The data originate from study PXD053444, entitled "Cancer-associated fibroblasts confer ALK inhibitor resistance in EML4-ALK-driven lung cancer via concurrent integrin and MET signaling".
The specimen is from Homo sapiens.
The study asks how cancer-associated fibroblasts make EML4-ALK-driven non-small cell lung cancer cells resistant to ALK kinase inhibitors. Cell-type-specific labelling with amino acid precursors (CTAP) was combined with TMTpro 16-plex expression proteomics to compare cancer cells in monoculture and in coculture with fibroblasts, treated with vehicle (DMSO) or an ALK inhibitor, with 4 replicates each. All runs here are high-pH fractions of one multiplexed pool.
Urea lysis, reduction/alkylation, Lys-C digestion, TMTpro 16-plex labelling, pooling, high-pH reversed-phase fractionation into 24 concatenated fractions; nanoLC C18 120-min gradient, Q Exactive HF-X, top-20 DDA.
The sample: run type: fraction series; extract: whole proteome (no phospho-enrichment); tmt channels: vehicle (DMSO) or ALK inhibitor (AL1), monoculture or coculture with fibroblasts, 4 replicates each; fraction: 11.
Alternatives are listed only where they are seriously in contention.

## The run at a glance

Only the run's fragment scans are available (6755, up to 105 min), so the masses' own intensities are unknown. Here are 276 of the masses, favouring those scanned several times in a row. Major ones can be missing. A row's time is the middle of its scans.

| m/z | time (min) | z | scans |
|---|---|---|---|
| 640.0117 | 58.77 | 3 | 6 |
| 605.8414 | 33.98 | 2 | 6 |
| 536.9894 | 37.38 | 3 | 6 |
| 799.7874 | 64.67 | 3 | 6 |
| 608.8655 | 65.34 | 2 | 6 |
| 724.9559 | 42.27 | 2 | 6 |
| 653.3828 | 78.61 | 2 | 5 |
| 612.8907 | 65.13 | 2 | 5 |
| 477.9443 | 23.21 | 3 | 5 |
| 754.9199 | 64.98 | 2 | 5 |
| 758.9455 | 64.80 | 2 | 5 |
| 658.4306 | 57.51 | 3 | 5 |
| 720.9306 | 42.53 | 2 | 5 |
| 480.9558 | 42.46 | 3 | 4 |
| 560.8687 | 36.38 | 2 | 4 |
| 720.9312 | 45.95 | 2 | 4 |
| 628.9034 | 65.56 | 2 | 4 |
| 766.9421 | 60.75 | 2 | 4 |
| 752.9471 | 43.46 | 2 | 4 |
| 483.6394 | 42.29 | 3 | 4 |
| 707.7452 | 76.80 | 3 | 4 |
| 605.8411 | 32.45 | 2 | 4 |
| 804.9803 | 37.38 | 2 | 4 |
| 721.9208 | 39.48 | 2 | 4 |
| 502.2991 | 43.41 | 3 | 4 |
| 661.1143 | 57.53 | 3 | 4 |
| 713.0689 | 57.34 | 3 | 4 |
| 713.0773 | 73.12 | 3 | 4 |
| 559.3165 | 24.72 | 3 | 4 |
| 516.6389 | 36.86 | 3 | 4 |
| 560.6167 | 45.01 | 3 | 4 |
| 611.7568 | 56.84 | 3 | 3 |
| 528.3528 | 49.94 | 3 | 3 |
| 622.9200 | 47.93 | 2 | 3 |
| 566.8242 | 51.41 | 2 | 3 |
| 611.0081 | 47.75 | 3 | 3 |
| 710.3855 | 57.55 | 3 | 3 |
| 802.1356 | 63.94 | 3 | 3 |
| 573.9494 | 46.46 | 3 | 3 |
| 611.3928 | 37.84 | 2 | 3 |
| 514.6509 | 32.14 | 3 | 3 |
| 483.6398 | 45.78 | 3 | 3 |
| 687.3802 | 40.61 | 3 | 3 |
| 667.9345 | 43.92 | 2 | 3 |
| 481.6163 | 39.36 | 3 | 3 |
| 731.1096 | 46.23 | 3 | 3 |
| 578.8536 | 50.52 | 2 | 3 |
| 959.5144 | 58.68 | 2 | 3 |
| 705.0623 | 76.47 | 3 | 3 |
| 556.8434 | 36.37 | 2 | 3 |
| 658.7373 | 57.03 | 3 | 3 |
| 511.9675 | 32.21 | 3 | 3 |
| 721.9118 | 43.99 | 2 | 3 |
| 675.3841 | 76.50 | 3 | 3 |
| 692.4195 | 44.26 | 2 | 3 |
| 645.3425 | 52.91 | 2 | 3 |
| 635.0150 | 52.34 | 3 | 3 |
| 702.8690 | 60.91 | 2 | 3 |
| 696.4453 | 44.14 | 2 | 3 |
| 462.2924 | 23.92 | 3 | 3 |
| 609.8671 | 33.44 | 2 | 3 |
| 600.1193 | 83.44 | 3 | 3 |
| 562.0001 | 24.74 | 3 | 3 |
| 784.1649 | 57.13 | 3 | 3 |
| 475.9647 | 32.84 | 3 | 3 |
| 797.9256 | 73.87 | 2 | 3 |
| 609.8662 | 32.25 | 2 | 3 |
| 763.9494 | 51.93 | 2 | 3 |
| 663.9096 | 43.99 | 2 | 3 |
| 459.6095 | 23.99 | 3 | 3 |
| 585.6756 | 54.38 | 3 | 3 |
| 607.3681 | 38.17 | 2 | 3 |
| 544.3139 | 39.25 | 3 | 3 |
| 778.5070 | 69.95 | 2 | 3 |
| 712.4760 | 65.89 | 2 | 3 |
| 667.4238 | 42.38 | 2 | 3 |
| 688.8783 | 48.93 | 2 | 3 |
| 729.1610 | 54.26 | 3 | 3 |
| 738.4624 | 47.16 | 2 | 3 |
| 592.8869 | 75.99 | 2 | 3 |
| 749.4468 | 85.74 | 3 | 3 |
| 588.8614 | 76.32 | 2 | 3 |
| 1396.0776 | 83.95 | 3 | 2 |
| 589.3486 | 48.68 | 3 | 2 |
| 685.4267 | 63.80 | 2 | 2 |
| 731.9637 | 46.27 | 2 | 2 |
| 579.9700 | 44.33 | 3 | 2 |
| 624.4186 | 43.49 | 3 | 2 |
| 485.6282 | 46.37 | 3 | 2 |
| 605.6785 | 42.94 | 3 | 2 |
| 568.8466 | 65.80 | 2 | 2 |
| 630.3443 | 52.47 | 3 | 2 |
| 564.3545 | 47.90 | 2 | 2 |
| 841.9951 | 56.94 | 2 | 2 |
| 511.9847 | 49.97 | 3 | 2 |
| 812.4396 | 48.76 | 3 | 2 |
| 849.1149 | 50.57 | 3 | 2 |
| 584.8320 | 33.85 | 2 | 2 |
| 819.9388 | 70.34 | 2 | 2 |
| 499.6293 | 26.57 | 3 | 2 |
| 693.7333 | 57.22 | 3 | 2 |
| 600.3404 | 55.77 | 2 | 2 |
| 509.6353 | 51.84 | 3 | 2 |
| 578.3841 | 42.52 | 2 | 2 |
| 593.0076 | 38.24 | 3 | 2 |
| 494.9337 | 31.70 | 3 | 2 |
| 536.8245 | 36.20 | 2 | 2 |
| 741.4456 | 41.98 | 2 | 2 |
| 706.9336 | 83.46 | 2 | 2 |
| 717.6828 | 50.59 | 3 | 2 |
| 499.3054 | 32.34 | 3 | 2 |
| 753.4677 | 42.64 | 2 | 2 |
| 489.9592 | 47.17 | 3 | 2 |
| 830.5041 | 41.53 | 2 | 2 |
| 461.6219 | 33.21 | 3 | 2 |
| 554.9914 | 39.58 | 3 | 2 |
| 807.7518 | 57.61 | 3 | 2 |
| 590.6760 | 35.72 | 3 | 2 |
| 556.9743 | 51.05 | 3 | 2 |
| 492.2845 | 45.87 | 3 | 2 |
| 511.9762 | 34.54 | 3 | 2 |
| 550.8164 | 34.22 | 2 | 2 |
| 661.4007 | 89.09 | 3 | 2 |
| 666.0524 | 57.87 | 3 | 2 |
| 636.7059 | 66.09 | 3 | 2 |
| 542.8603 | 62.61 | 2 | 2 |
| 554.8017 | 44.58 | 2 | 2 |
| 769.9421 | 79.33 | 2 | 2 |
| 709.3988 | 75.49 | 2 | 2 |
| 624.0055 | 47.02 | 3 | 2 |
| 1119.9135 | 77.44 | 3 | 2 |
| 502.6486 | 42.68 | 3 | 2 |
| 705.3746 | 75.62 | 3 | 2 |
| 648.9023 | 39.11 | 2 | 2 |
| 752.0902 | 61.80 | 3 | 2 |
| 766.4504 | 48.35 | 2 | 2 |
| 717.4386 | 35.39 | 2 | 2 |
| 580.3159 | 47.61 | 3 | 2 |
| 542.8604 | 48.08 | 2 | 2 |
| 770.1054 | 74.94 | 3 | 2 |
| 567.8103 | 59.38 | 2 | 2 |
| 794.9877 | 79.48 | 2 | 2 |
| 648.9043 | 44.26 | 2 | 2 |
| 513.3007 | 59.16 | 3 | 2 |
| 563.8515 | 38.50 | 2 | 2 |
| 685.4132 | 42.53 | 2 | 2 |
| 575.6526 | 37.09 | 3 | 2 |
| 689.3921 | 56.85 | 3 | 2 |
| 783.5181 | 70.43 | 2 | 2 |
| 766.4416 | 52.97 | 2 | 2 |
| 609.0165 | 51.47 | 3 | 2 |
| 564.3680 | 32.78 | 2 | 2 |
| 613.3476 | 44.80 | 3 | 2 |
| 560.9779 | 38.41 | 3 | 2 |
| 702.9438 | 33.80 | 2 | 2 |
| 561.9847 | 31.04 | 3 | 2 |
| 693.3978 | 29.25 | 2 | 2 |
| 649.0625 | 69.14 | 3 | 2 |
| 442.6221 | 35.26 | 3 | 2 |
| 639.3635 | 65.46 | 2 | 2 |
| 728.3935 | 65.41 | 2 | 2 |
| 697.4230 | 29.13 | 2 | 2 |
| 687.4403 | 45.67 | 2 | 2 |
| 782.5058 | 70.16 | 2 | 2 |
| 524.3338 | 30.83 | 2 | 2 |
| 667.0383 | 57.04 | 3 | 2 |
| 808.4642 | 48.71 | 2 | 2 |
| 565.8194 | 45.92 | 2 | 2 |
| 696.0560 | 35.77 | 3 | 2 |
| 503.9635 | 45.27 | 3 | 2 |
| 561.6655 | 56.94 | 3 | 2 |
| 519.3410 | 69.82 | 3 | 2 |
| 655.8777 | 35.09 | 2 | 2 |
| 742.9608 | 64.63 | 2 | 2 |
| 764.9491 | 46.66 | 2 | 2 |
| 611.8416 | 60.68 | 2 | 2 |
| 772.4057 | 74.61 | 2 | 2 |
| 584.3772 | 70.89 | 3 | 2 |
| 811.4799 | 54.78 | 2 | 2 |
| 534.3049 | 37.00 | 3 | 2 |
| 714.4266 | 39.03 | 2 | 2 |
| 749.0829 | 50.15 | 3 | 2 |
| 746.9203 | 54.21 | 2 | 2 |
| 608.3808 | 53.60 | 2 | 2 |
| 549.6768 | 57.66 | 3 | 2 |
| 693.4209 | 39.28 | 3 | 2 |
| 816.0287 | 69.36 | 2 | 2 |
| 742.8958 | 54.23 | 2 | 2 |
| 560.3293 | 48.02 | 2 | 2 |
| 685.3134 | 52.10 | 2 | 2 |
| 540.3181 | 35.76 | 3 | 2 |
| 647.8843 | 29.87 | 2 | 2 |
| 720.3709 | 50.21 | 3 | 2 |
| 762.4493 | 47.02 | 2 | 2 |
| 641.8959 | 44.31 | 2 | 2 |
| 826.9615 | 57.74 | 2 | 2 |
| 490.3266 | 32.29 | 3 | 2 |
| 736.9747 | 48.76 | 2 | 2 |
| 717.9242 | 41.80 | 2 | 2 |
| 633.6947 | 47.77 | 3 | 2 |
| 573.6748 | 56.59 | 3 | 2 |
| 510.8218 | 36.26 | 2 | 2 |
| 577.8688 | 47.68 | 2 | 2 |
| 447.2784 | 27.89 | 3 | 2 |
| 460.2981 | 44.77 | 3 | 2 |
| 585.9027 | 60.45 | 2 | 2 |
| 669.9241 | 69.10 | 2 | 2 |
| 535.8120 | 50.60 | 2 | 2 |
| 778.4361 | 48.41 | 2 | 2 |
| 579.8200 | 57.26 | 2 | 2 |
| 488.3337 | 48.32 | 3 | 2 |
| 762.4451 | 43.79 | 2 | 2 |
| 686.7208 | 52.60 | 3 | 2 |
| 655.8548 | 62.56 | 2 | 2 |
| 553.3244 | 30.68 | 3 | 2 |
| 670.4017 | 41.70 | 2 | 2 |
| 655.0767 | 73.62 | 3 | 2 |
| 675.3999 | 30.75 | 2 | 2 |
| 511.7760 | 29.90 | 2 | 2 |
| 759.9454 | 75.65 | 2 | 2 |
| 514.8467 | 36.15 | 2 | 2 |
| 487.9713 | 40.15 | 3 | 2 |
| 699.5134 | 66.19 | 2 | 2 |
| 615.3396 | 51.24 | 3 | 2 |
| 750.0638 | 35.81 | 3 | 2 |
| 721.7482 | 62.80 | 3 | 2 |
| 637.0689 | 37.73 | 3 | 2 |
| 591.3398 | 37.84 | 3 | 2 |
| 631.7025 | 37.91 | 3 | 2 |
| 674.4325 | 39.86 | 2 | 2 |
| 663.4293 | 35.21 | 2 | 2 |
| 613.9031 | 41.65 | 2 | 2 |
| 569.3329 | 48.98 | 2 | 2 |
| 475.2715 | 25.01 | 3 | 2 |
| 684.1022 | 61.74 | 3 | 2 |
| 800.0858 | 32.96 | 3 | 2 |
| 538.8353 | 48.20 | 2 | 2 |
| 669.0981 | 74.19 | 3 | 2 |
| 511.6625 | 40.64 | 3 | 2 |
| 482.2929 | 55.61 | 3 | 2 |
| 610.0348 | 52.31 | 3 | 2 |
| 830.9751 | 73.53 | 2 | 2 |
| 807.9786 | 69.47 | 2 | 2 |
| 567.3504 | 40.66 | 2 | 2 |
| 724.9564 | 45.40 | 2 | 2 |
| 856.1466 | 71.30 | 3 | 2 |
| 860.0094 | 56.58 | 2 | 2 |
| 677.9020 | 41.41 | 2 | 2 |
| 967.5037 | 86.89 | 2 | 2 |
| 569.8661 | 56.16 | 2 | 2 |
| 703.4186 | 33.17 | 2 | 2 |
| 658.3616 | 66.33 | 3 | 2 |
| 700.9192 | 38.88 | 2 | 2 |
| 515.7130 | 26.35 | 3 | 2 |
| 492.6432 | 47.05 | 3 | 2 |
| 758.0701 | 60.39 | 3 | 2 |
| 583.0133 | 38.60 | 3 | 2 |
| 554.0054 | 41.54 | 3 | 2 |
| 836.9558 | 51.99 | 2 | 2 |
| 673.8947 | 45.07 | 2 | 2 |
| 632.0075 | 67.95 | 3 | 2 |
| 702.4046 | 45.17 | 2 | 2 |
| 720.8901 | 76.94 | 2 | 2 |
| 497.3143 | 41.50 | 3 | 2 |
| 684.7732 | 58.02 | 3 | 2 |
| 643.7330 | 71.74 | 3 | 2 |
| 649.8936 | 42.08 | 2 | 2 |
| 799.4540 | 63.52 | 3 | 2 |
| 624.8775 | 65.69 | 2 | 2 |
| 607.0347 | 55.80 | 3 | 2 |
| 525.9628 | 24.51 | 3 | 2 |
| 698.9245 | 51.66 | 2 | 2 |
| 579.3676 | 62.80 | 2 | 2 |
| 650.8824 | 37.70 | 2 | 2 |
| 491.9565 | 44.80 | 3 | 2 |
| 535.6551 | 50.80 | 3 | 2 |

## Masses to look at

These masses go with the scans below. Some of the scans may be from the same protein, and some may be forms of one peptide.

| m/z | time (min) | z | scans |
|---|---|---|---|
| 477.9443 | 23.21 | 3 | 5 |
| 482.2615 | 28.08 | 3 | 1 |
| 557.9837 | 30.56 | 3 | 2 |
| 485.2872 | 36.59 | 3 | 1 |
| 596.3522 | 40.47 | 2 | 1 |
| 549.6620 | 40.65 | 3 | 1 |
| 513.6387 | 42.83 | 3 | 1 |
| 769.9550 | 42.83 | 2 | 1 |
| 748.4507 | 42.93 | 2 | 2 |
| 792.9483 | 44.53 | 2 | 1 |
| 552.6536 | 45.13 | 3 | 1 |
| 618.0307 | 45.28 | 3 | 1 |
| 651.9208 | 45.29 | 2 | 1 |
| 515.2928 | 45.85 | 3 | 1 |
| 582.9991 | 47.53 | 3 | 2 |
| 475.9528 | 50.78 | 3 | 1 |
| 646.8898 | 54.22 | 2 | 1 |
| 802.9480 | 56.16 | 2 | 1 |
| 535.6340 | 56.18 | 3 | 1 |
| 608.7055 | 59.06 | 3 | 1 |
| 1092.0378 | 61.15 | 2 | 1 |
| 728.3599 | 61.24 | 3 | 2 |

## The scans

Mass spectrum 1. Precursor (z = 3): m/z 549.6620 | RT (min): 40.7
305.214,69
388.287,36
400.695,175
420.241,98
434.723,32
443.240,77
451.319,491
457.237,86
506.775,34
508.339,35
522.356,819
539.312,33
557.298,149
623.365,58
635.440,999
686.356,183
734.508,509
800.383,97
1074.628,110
Peaks accounted for: 451.319 -> y(1) | 522.356 -> y(2) | 635.440 -> y(3) | 734.508 -> y(4) | 420.241 -> b(1) | 557.298 -> b(2) | 800.383 -> b(4) | 400.695 -> b(4)++ | 457.237 -> b(5)++ | 506.775 -> b(6)++ | 305.214 -> intact tag
Rank 1: [TMTpro]-DHENIVIAK[TMTpro]
Est. probability: 0.99
Protein: Protein disulfide-isomerase (P4HB, P07237)

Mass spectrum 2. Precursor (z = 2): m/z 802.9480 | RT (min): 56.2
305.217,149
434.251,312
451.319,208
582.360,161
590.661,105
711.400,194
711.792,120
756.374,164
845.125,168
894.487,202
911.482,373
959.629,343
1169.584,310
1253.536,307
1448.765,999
Peaks accounted for: 451.319 -> y(1) | 582.360 -> y(2) | 711.400 -> y(3) | 911.482 -> y(5) | 894.487 -> b(5)
Rank 1: [TMTpro]-EFIEAEMK[TMTpro]
Est. probability: 0.99
Protein: NAD(P) transhydrogenase, mitochondrial (NNT, Q13423)

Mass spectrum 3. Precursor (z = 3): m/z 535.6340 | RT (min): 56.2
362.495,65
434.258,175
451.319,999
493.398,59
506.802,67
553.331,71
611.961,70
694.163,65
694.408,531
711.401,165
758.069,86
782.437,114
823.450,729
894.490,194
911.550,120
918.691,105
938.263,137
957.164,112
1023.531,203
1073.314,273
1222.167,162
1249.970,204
The same neutral mass as scan 2, in a different charge state and at about the same time. Shared peaks include that scan's b(5), y(1) and y(3).
Peaks accounted for: 451.319 -> y(1) | 711.401 -> y(3) | 782.437 -> y(4) | 434.258 -> b(1) | 694.408 -> b(3) | 823.450 -> b(4) | 894.490 -> b(5) | 1023.531 -> b(6) | 553.331 -> a(2)
Rank 1: [TMTpro]-EFIEAEMK[TMTpro]
Est. probability: 0.99
Protein: NAD(P) transhydrogenase, mitochondrial (NNT, Q13423)

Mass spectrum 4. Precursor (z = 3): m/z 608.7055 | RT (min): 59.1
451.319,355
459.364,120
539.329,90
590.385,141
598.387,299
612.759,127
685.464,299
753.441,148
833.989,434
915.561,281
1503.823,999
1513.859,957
Peaks accounted for: 451.319 -> y(1) | 598.387 -> y(2) | 915.561 -> y(5) | 590.385 -> b(3) | 753.441 -> b(4)
Rank 1: [TMTpro]-TLAYRGFIFK[TMTpro]
Est. probability: 0.99
Protein: ERI1 exoribonuclease 3 (ERI3, O43414)

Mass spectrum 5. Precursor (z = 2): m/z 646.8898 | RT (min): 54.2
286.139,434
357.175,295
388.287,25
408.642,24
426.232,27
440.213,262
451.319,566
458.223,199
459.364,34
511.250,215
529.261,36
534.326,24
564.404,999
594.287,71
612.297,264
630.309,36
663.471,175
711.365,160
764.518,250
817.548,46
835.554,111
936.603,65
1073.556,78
Peaks accounted for: 451.319 -> y(1) | 564.404 -> y(2) | 663.471 -> y(3) | 764.518 -> y(4) | 835.554 -> y(5) | 936.603 -> y(6) | 286.139 -> b(3) | 357.175 -> b(4) | 458.223 -> b(5) | 529.261 -> b(6) | 630.309 -> b(7) | 817.548 -> y(5)-H2O | 440.213 -> b(5)-H2O | 511.250 -> b(6)-H2O | 612.297 -> b(7)-H2O | 711.365 -> b(8)-H2O
Rank 1: [Acetyl]-TAAATATVLK[TMTpro]
Est. probability: 0.99
Protein: Pleckstrin homology-like domain family A member 3 (PHLDA3, Q9Y5J5)

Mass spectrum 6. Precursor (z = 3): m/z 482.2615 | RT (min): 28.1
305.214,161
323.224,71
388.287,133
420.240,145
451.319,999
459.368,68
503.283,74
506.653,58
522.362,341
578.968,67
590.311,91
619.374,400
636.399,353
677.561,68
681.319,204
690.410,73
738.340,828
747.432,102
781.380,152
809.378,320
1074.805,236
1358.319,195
Peaks accounted for: 451.319 -> y(1) | 522.362 -> y(2) | 636.399 -> y(3) | 420.240 -> b(1) | 681.319 -> b(3) | 738.340 -> b(4) | 809.378 -> b(5) | 619.374 -> y(3)-NH3 | 690.410 -> y(4)-NH3 | 747.432 -> y(5)-NH3 | 503.283 -> b(2)-H2O | 781.380 -> a(5) | 305.214 -> intact tag
Rank 1: [TMTpro]-DTC[Carbamidomethyl]GANAK[TMTpro]
Est. probability: 0.99
Protein: Barrier-to-autointegration factor (BANF1, O75531)

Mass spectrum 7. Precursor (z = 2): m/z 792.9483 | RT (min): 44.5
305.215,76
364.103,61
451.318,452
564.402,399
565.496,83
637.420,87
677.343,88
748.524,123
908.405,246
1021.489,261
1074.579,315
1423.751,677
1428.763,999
Peaks accounted for: 451.318 -> y(1) | 564.402 -> y(2) | 748.524 -> y(4) | 677.343 -> b(3) | 908.405 -> b(5) | 1021.489 -> b(6) | 305.215 -> intact tag
Rank 1: [TMTpro]-EENC[Carbamidomethyl]AILK[TMTpro]
Est. probability: 0.99
Protein: Thimet oligopeptidase (THOP1, P52888)

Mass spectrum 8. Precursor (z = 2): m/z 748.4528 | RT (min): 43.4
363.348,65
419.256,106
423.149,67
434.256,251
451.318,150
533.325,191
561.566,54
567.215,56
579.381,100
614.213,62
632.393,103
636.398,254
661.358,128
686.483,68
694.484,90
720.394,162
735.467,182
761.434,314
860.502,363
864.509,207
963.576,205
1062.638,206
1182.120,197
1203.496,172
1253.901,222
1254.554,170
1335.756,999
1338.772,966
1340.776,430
Peaks accounted for: 451.318 -> y(1) | 579.381 -> y(2) | 636.398 -> y(3) | 735.467 -> y(4) | 864.509 -> y(5) | 963.576 -> y(6) | 1062.638 -> y(7) | 434.256 -> b(1) | 533.325 -> b(2) | 632.393 -> b(3) | 761.434 -> b(4) | 860.502 -> b(5)
Rank 1: [TMTpro]-EVVEVGQK[TMTpro]
Est. probability: 0.99
Protein: STE20-like serine/threonine-protein kinase (SLK, Q9H2G2)

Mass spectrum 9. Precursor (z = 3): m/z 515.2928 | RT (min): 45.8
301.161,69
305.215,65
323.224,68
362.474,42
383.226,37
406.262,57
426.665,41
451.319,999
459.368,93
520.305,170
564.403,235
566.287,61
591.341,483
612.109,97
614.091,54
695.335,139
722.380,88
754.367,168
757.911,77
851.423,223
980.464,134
Peaks accounted for: 451.319 -> y(1) | 564.403 -> y(2) | 520.305 -> b(2) | 591.341 -> b(3) | 722.380 -> b(4) | 851.423 -> b(5) | 980.464 -> b(6) | 305.215 -> intact tag
Rank 1: [TMTpro]-SQAMEELK[TMTpro]
Est. probability: 0.99
Protein: RNA polymerase-associated protein RTF1 homolog (RTF1, Q92541)

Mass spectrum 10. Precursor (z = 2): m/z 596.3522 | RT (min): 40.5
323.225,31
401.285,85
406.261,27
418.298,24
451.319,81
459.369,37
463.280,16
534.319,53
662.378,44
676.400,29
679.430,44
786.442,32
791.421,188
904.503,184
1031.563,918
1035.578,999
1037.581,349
Peaks accounted for: 401.285 -> y(3) | 786.442 -> y(7) | 406.261 -> b(1) | 463.280 -> b(2) | 534.319 -> b(3) | 662.378 -> b(4) | 791.421 -> b(5) | 904.503 -> b(6)
Rank 1: [TMTpro]-TGAQELLR
Est. probability: 0.99
Protein: Gelsolin (GSN, P06396)

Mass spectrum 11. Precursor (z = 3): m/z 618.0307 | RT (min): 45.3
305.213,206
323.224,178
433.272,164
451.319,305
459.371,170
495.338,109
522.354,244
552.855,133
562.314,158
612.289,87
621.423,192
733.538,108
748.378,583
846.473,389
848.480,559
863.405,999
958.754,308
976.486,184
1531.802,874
Peaks accounted for: 451.319 -> y(1) | 522.354 -> y(2) | 621.423 -> y(3) | 495.338 -> y(6)++ | 552.855 -> y(7)++ | 433.272 -> b(1) | 562.314 -> b(2) | 748.378 -> b(4) | 863.405 -> b(5) | 976.486 -> b(6) | 305.213 -> intact tag
Rank 1: [TMTpro]-QEADDIVRVAK[TMTpro]
Est. probability: 0.99
Protein: Laminin subunit gamma-1 (LAMC1, P11047)

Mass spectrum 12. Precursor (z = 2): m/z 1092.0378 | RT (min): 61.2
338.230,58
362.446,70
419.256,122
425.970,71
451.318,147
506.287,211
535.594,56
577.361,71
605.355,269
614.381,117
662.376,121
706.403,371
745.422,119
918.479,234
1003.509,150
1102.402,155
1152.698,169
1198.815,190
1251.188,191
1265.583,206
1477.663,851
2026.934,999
Peaks accounted for: 451.318 -> y(1) | 614.381 -> y(2) | 745.422 -> y(3) | 1003.509 -> y(5) | 1265.583 -> y(7) | 1477.663 -> y(9) | 419.256 -> b(1) | 506.287 -> b(2) | 605.355 -> b(3) | 706.403 -> b(4) | 918.479 -> b(6) | 577.361 -> a(3)
Rank 1: [TMTpro]-NSVTPDMMEEMYK[TMTpro]
Est. probability: 0.99
Protein: Large ribosomal subunit protein uL18 (RPL5, P46777)

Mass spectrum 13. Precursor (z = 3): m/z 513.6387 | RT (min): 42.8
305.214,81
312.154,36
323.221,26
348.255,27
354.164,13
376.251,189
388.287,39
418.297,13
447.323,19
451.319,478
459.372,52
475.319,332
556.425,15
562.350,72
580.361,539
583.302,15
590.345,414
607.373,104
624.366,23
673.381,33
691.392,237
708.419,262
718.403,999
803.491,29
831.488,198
Peaks accounted for: 451.319 -> y(1) | 580.361 -> y(2) | 708.419 -> y(3) | 376.251 -> b(1) | 475.319 -> b(2) | 590.345 -> b(3) | 718.403 -> b(4) | 831.488 -> b(5) | 691.392 -> y(3)-NH3 | 803.491 -> y(4)-H2O | 348.255 -> a(1) | 447.323 -> a(2) | 562.350 -> a(3) | 305.214 -> intact tag
Rank 1: [TMTpro]-AVDQLQEK[TMTpro]
Est. probability: 0.99
Protein: Pleckstrin homology-like domain family B member 1 (PHLDB1, Q86UU1)

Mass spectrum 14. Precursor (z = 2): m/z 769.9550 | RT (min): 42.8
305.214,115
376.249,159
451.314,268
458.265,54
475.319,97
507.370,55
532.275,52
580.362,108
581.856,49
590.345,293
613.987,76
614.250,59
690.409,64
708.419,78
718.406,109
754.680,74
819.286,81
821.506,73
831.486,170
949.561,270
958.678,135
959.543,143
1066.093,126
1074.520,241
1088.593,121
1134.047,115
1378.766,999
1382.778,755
The same neutral mass as scan 13, at another charge and at about the same time. Recurring here: scan 13's b(1), b(2), b(3), b(4), b(5), y(1), y(2) and y(3).
Peaks accounted for: 451.314 -> y(1) | 580.362 -> y(2) | 708.419 -> y(3) | 821.506 -> y(4) | 949.561 -> y(5) | 376.249 -> b(1) | 475.319 -> b(2) | 590.345 -> b(3) | 718.406 -> b(4) | 831.486 -> b(5) | 959.543 -> b(6) | 1088.593 -> b(7) | 690.409 -> y(3)-H2O | 305.214 -> intact tag
Rank 1: [TMTpro]-AVDQLQEK[TMTpro]
Est. probability: 0.99
Protein: Pleckstrin homology-like domain family B member 1 (PHLDB1, Q86UU1)

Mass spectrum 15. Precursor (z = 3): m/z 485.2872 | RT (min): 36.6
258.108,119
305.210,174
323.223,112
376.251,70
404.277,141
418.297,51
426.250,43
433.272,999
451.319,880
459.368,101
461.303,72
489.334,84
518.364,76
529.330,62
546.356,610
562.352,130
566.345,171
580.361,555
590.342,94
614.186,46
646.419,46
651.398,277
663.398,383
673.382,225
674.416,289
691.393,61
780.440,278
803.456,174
Peaks accounted for: 451.319 -> y(1) | 580.361 -> y(2) | 651.398 -> y(3) | 780.440 -> y(4) | 433.272 -> b(1) | 546.356 -> b(2) | 674.416 -> b(3) | 803.456 -> b(4) | 562.352 -> y(2)-H2O | 529.330 -> b(2)-NH3 | 518.364 -> a(2) | 646.419 -> a(3) | 258.108 -> internal QE
Rank 1: [TMTpro]-QLQEAEK[TMTpro]
Est. probability: 0.99
Protein: Laminin subunit gamma-1 (LAMC1, P11047)

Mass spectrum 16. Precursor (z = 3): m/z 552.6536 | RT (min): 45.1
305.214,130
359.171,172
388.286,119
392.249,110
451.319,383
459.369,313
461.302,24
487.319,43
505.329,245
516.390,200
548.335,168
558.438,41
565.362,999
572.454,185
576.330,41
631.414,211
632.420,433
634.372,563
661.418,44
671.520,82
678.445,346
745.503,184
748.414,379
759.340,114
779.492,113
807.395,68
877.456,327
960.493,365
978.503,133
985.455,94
Peaks accounted for: 451.319 -> y(1) | 565.362 -> y(2) | 678.445 -> y(3) | 779.492 -> y(4) | 392.249 -> b(1) | 505.329 -> b(2) | 634.372 -> b(3) | 748.414 -> b(4) | 877.456 -> b(5) | 978.503 -> b(6) | 548.335 -> y(2)-NH3 | 661.418 -> y(3)-NH3 | 487.319 -> b(2)-H2O | 960.493 -> b(6)-H2O | 305.214 -> intact tag
Rank 1: [TMTpro]-SLENETLNK[TMTpro]
Est. probability: 0.99
Protein: Eukaryotic translation initiation factor 4B (EIF4B, P23588)

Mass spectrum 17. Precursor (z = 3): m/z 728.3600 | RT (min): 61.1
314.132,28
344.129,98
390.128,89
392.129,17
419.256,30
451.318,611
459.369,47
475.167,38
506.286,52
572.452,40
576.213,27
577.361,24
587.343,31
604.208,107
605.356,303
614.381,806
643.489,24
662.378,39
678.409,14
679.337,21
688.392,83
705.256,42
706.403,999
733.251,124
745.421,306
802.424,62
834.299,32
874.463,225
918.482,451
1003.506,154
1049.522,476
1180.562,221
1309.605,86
The same neutral mass as scan 12, in a different charge state and at about the same time. The peaks in common include that scan's b(2), b(3), b(4), b(6), y(1), y(2), y(3) and y(5).
Peaks accounted for: 451.318 -> y(1) | 614.381 -> y(2) | 745.421 -> y(3) | 874.463 -> y(4) | 1003.506 -> y(5) | 419.256 -> b(1) | 506.286 -> b(2) | 605.356 -> b(3) | 706.403 -> b(4) | 918.482 -> b(6) | 1049.522 -> b(7) | 1180.562 -> b(8) | 1309.605 -> b(9) | 587.343 -> b(3)-H2O | 688.392 -> b(4)-H2O | 577.361 -> a(3) | 678.409 -> a(4) | 314.132 -> internal TPD | 344.129 -> internal PDM | 392.129 -> internal MME | 475.167 -> internal PDMM | 604.208 -> internal PDMME | 733.251 -> internal PDMMEE
Rank 1: [TMTpro]-NSVTPDMMEEMYK[TMTpro]
Est. probability: 0.99
Protein: Large ribosomal subunit protein uL18 (RPL5, P46777)

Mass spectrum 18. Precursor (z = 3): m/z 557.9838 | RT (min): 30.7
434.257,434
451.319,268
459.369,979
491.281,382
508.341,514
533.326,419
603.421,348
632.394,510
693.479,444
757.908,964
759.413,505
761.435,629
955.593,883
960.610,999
Peaks accounted for: 451.319 -> y(1) | 508.341 -> y(2) | 434.257 -> b(1) | 533.326 -> b(2) | 632.394 -> b(3) | 761.435 -> b(4)
Rank 1: [TMTpro]-EVVESC[Carbamidomethyl]RGK[TMTpro]
Est. probability: 0.99
Protein: UDP-glucose 6-dehydrogenase (UGDH, O60701)

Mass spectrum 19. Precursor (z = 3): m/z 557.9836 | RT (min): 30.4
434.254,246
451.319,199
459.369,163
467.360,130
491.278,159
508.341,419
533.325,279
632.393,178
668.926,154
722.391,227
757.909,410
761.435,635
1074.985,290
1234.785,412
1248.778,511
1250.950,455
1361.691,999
Same precursor as scan 18 and at about the same time. Shared peaks include that scan's b(1), b(2), b(3), b(4), y(1) and y(2).
Peaks accounted for: 451.319 -> y(1) | 508.341 -> y(2) | 434.254 -> b(1) | 533.325 -> b(2) | 632.393 -> b(3) | 761.435 -> b(4)
Rank 1: [TMTpro]-EVVESC[Carbamidomethyl]RGK[TMTpro]
Est. probability: 0.99
Protein: UDP-glucose 6-dehydrogenase (UGDH, O60701)

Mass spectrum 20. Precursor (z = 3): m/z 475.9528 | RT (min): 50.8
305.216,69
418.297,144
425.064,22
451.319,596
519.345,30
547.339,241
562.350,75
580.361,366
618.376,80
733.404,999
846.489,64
Peaks accounted for: 451.319 -> y(1) | 580.361 -> y(2) | 418.297 -> b(1) | 547.339 -> b(2) | 618.376 -> b(3) | 733.404 -> b(4) | 846.489 -> b(5) | 562.350 -> y(2)-H2O | 519.345 -> a(2) | 305.216 -> intact tag
Rank 1: [TMTpro]-LEADLEK[TMTpro]
Est. probability: 0.75
Next best: [TMTpro]-IEADIEK[TMTpro] [0.25]
Protein: Glutamine--tRNA ligase (QARS1, P47897) (or a close relative)

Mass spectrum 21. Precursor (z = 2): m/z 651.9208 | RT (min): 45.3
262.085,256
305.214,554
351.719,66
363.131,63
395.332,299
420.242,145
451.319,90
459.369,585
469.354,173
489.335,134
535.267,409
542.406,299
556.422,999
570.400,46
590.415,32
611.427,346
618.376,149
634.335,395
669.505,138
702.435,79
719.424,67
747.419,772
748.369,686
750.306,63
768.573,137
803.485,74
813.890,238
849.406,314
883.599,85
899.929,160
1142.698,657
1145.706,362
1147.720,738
Peaks accounted for: none
Rank 1: unassigned

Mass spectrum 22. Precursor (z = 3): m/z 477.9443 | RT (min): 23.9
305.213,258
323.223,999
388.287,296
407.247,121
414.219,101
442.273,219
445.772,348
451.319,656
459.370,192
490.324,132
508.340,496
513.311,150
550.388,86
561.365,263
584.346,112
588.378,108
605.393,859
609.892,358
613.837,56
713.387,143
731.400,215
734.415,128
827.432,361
Peaks accounted for: 451.319 -> y(1) | 508.340 -> y(2) | 605.393 -> y(3) | 442.273 -> b(1) | 513.311 -> b(2) | 584.346 -> b(3) | 713.387 -> b(4) | 827.432 -> b(5) | 414.219 -> b(5)++ | 305.213 -> intact tag
Rank 1: [TMTpro]-HAAENPGK[TMTpro]
Est. probability: 0.99
Protein: Heterogeneous nuclear ribonucleoprotein U (HNRNPU, Q00839)

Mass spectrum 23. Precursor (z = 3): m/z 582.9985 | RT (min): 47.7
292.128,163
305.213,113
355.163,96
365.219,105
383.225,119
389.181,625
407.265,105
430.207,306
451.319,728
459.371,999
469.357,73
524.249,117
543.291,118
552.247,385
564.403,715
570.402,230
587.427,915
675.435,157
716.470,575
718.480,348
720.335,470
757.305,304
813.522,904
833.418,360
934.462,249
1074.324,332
Peaks accounted for: none
Rank 1: unassigned

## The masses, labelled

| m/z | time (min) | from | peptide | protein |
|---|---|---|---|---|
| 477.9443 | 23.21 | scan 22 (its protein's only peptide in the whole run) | [TMTpro]-HAAENPGK[TMTpro] | HNRNPU (rests on one peptide) |
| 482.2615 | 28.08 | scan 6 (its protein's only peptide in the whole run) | [TMTpro]-DTC[Carbamidomethyl]GANAK[TMTpro] | BANF1 (rests on one peptide) |
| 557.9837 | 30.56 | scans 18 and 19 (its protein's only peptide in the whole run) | [TMTpro]-EVVESC[Carbamidomethyl]RGK[TMTpro] | UGDH (rests on one peptide) |
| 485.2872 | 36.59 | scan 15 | [TMTpro]-QLQEAEK[TMTpro] | LAMC1 |
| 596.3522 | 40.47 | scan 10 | [TMTpro]-TGAQELLR | GSN |
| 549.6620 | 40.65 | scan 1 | [TMTpro]-DHENIVIAK[TMTpro] | P4HB |
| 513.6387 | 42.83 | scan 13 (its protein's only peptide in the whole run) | [TMTpro]-AVDQLQEK[TMTpro] | PHLDB1 (rests on one peptide) |
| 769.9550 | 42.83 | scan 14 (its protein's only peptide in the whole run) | [TMTpro]-AVDQLQEK[TMTpro] | PHLDB1 (rests on one peptide) |
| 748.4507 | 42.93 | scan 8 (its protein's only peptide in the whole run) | [TMTpro]-EVVEVGQK[TMTpro] | SLK (rests on one peptide) |
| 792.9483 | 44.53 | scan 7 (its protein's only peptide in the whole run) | [TMTpro]-EENC[Carbamidomethyl]AILK[TMTpro] | THOP1 (rests on one peptide) |
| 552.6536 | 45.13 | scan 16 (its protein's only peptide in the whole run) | [TMTpro]-SLENETLNK[TMTpro] | EIF4B (rests on one peptide) |
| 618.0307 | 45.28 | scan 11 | [TMTpro]-QEADDIVRVAK[TMTpro] | LAMC1 |
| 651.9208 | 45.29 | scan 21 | unlabelled | - |
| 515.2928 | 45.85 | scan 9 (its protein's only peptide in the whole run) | [TMTpro]-SQAMEELK[TMTpro] | RTF1 (rests on one peptide) |
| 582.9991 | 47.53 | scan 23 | unlabelled | - |
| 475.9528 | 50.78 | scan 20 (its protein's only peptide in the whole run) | [TMTpro]-LEADLEK[TMTpro] (I or L uncertain) | QARS1 (or a close relative) (rests on one peptide) |
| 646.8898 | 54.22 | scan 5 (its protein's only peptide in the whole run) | [Acetyl]-TAAATATVLK[TMTpro] | PHLDA3 (rests on one peptide) |
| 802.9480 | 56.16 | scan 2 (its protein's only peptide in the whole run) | [TMTpro]-EFIEAEMK[TMTpro] | NNT (rests on one peptide) |
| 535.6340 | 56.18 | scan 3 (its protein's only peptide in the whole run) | [TMTpro]-EFIEAEMK[TMTpro] | NNT (rests on one peptide) |
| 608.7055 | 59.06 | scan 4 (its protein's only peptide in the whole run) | [TMTpro]-TLAYRGFIFK[TMTpro] | ERI3 (rests on one peptide) |
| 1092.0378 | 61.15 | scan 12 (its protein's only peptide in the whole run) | [TMTpro]-NSVTPDMMEEMYK[TMTpro] | RPL5 (rests on one peptide) |
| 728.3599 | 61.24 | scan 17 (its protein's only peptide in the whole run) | [TMTpro]-NSVTPDMMEEMYK[TMTpro] | RPL5 (rests on one peptide) |

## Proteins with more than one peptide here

- Scans 11 and 15: 2 peptides of Laminin subunit gamma-1 (LAMC1, P11047). These scans cover residues 1192-1202 and 1467-1473 of its 1609 residues.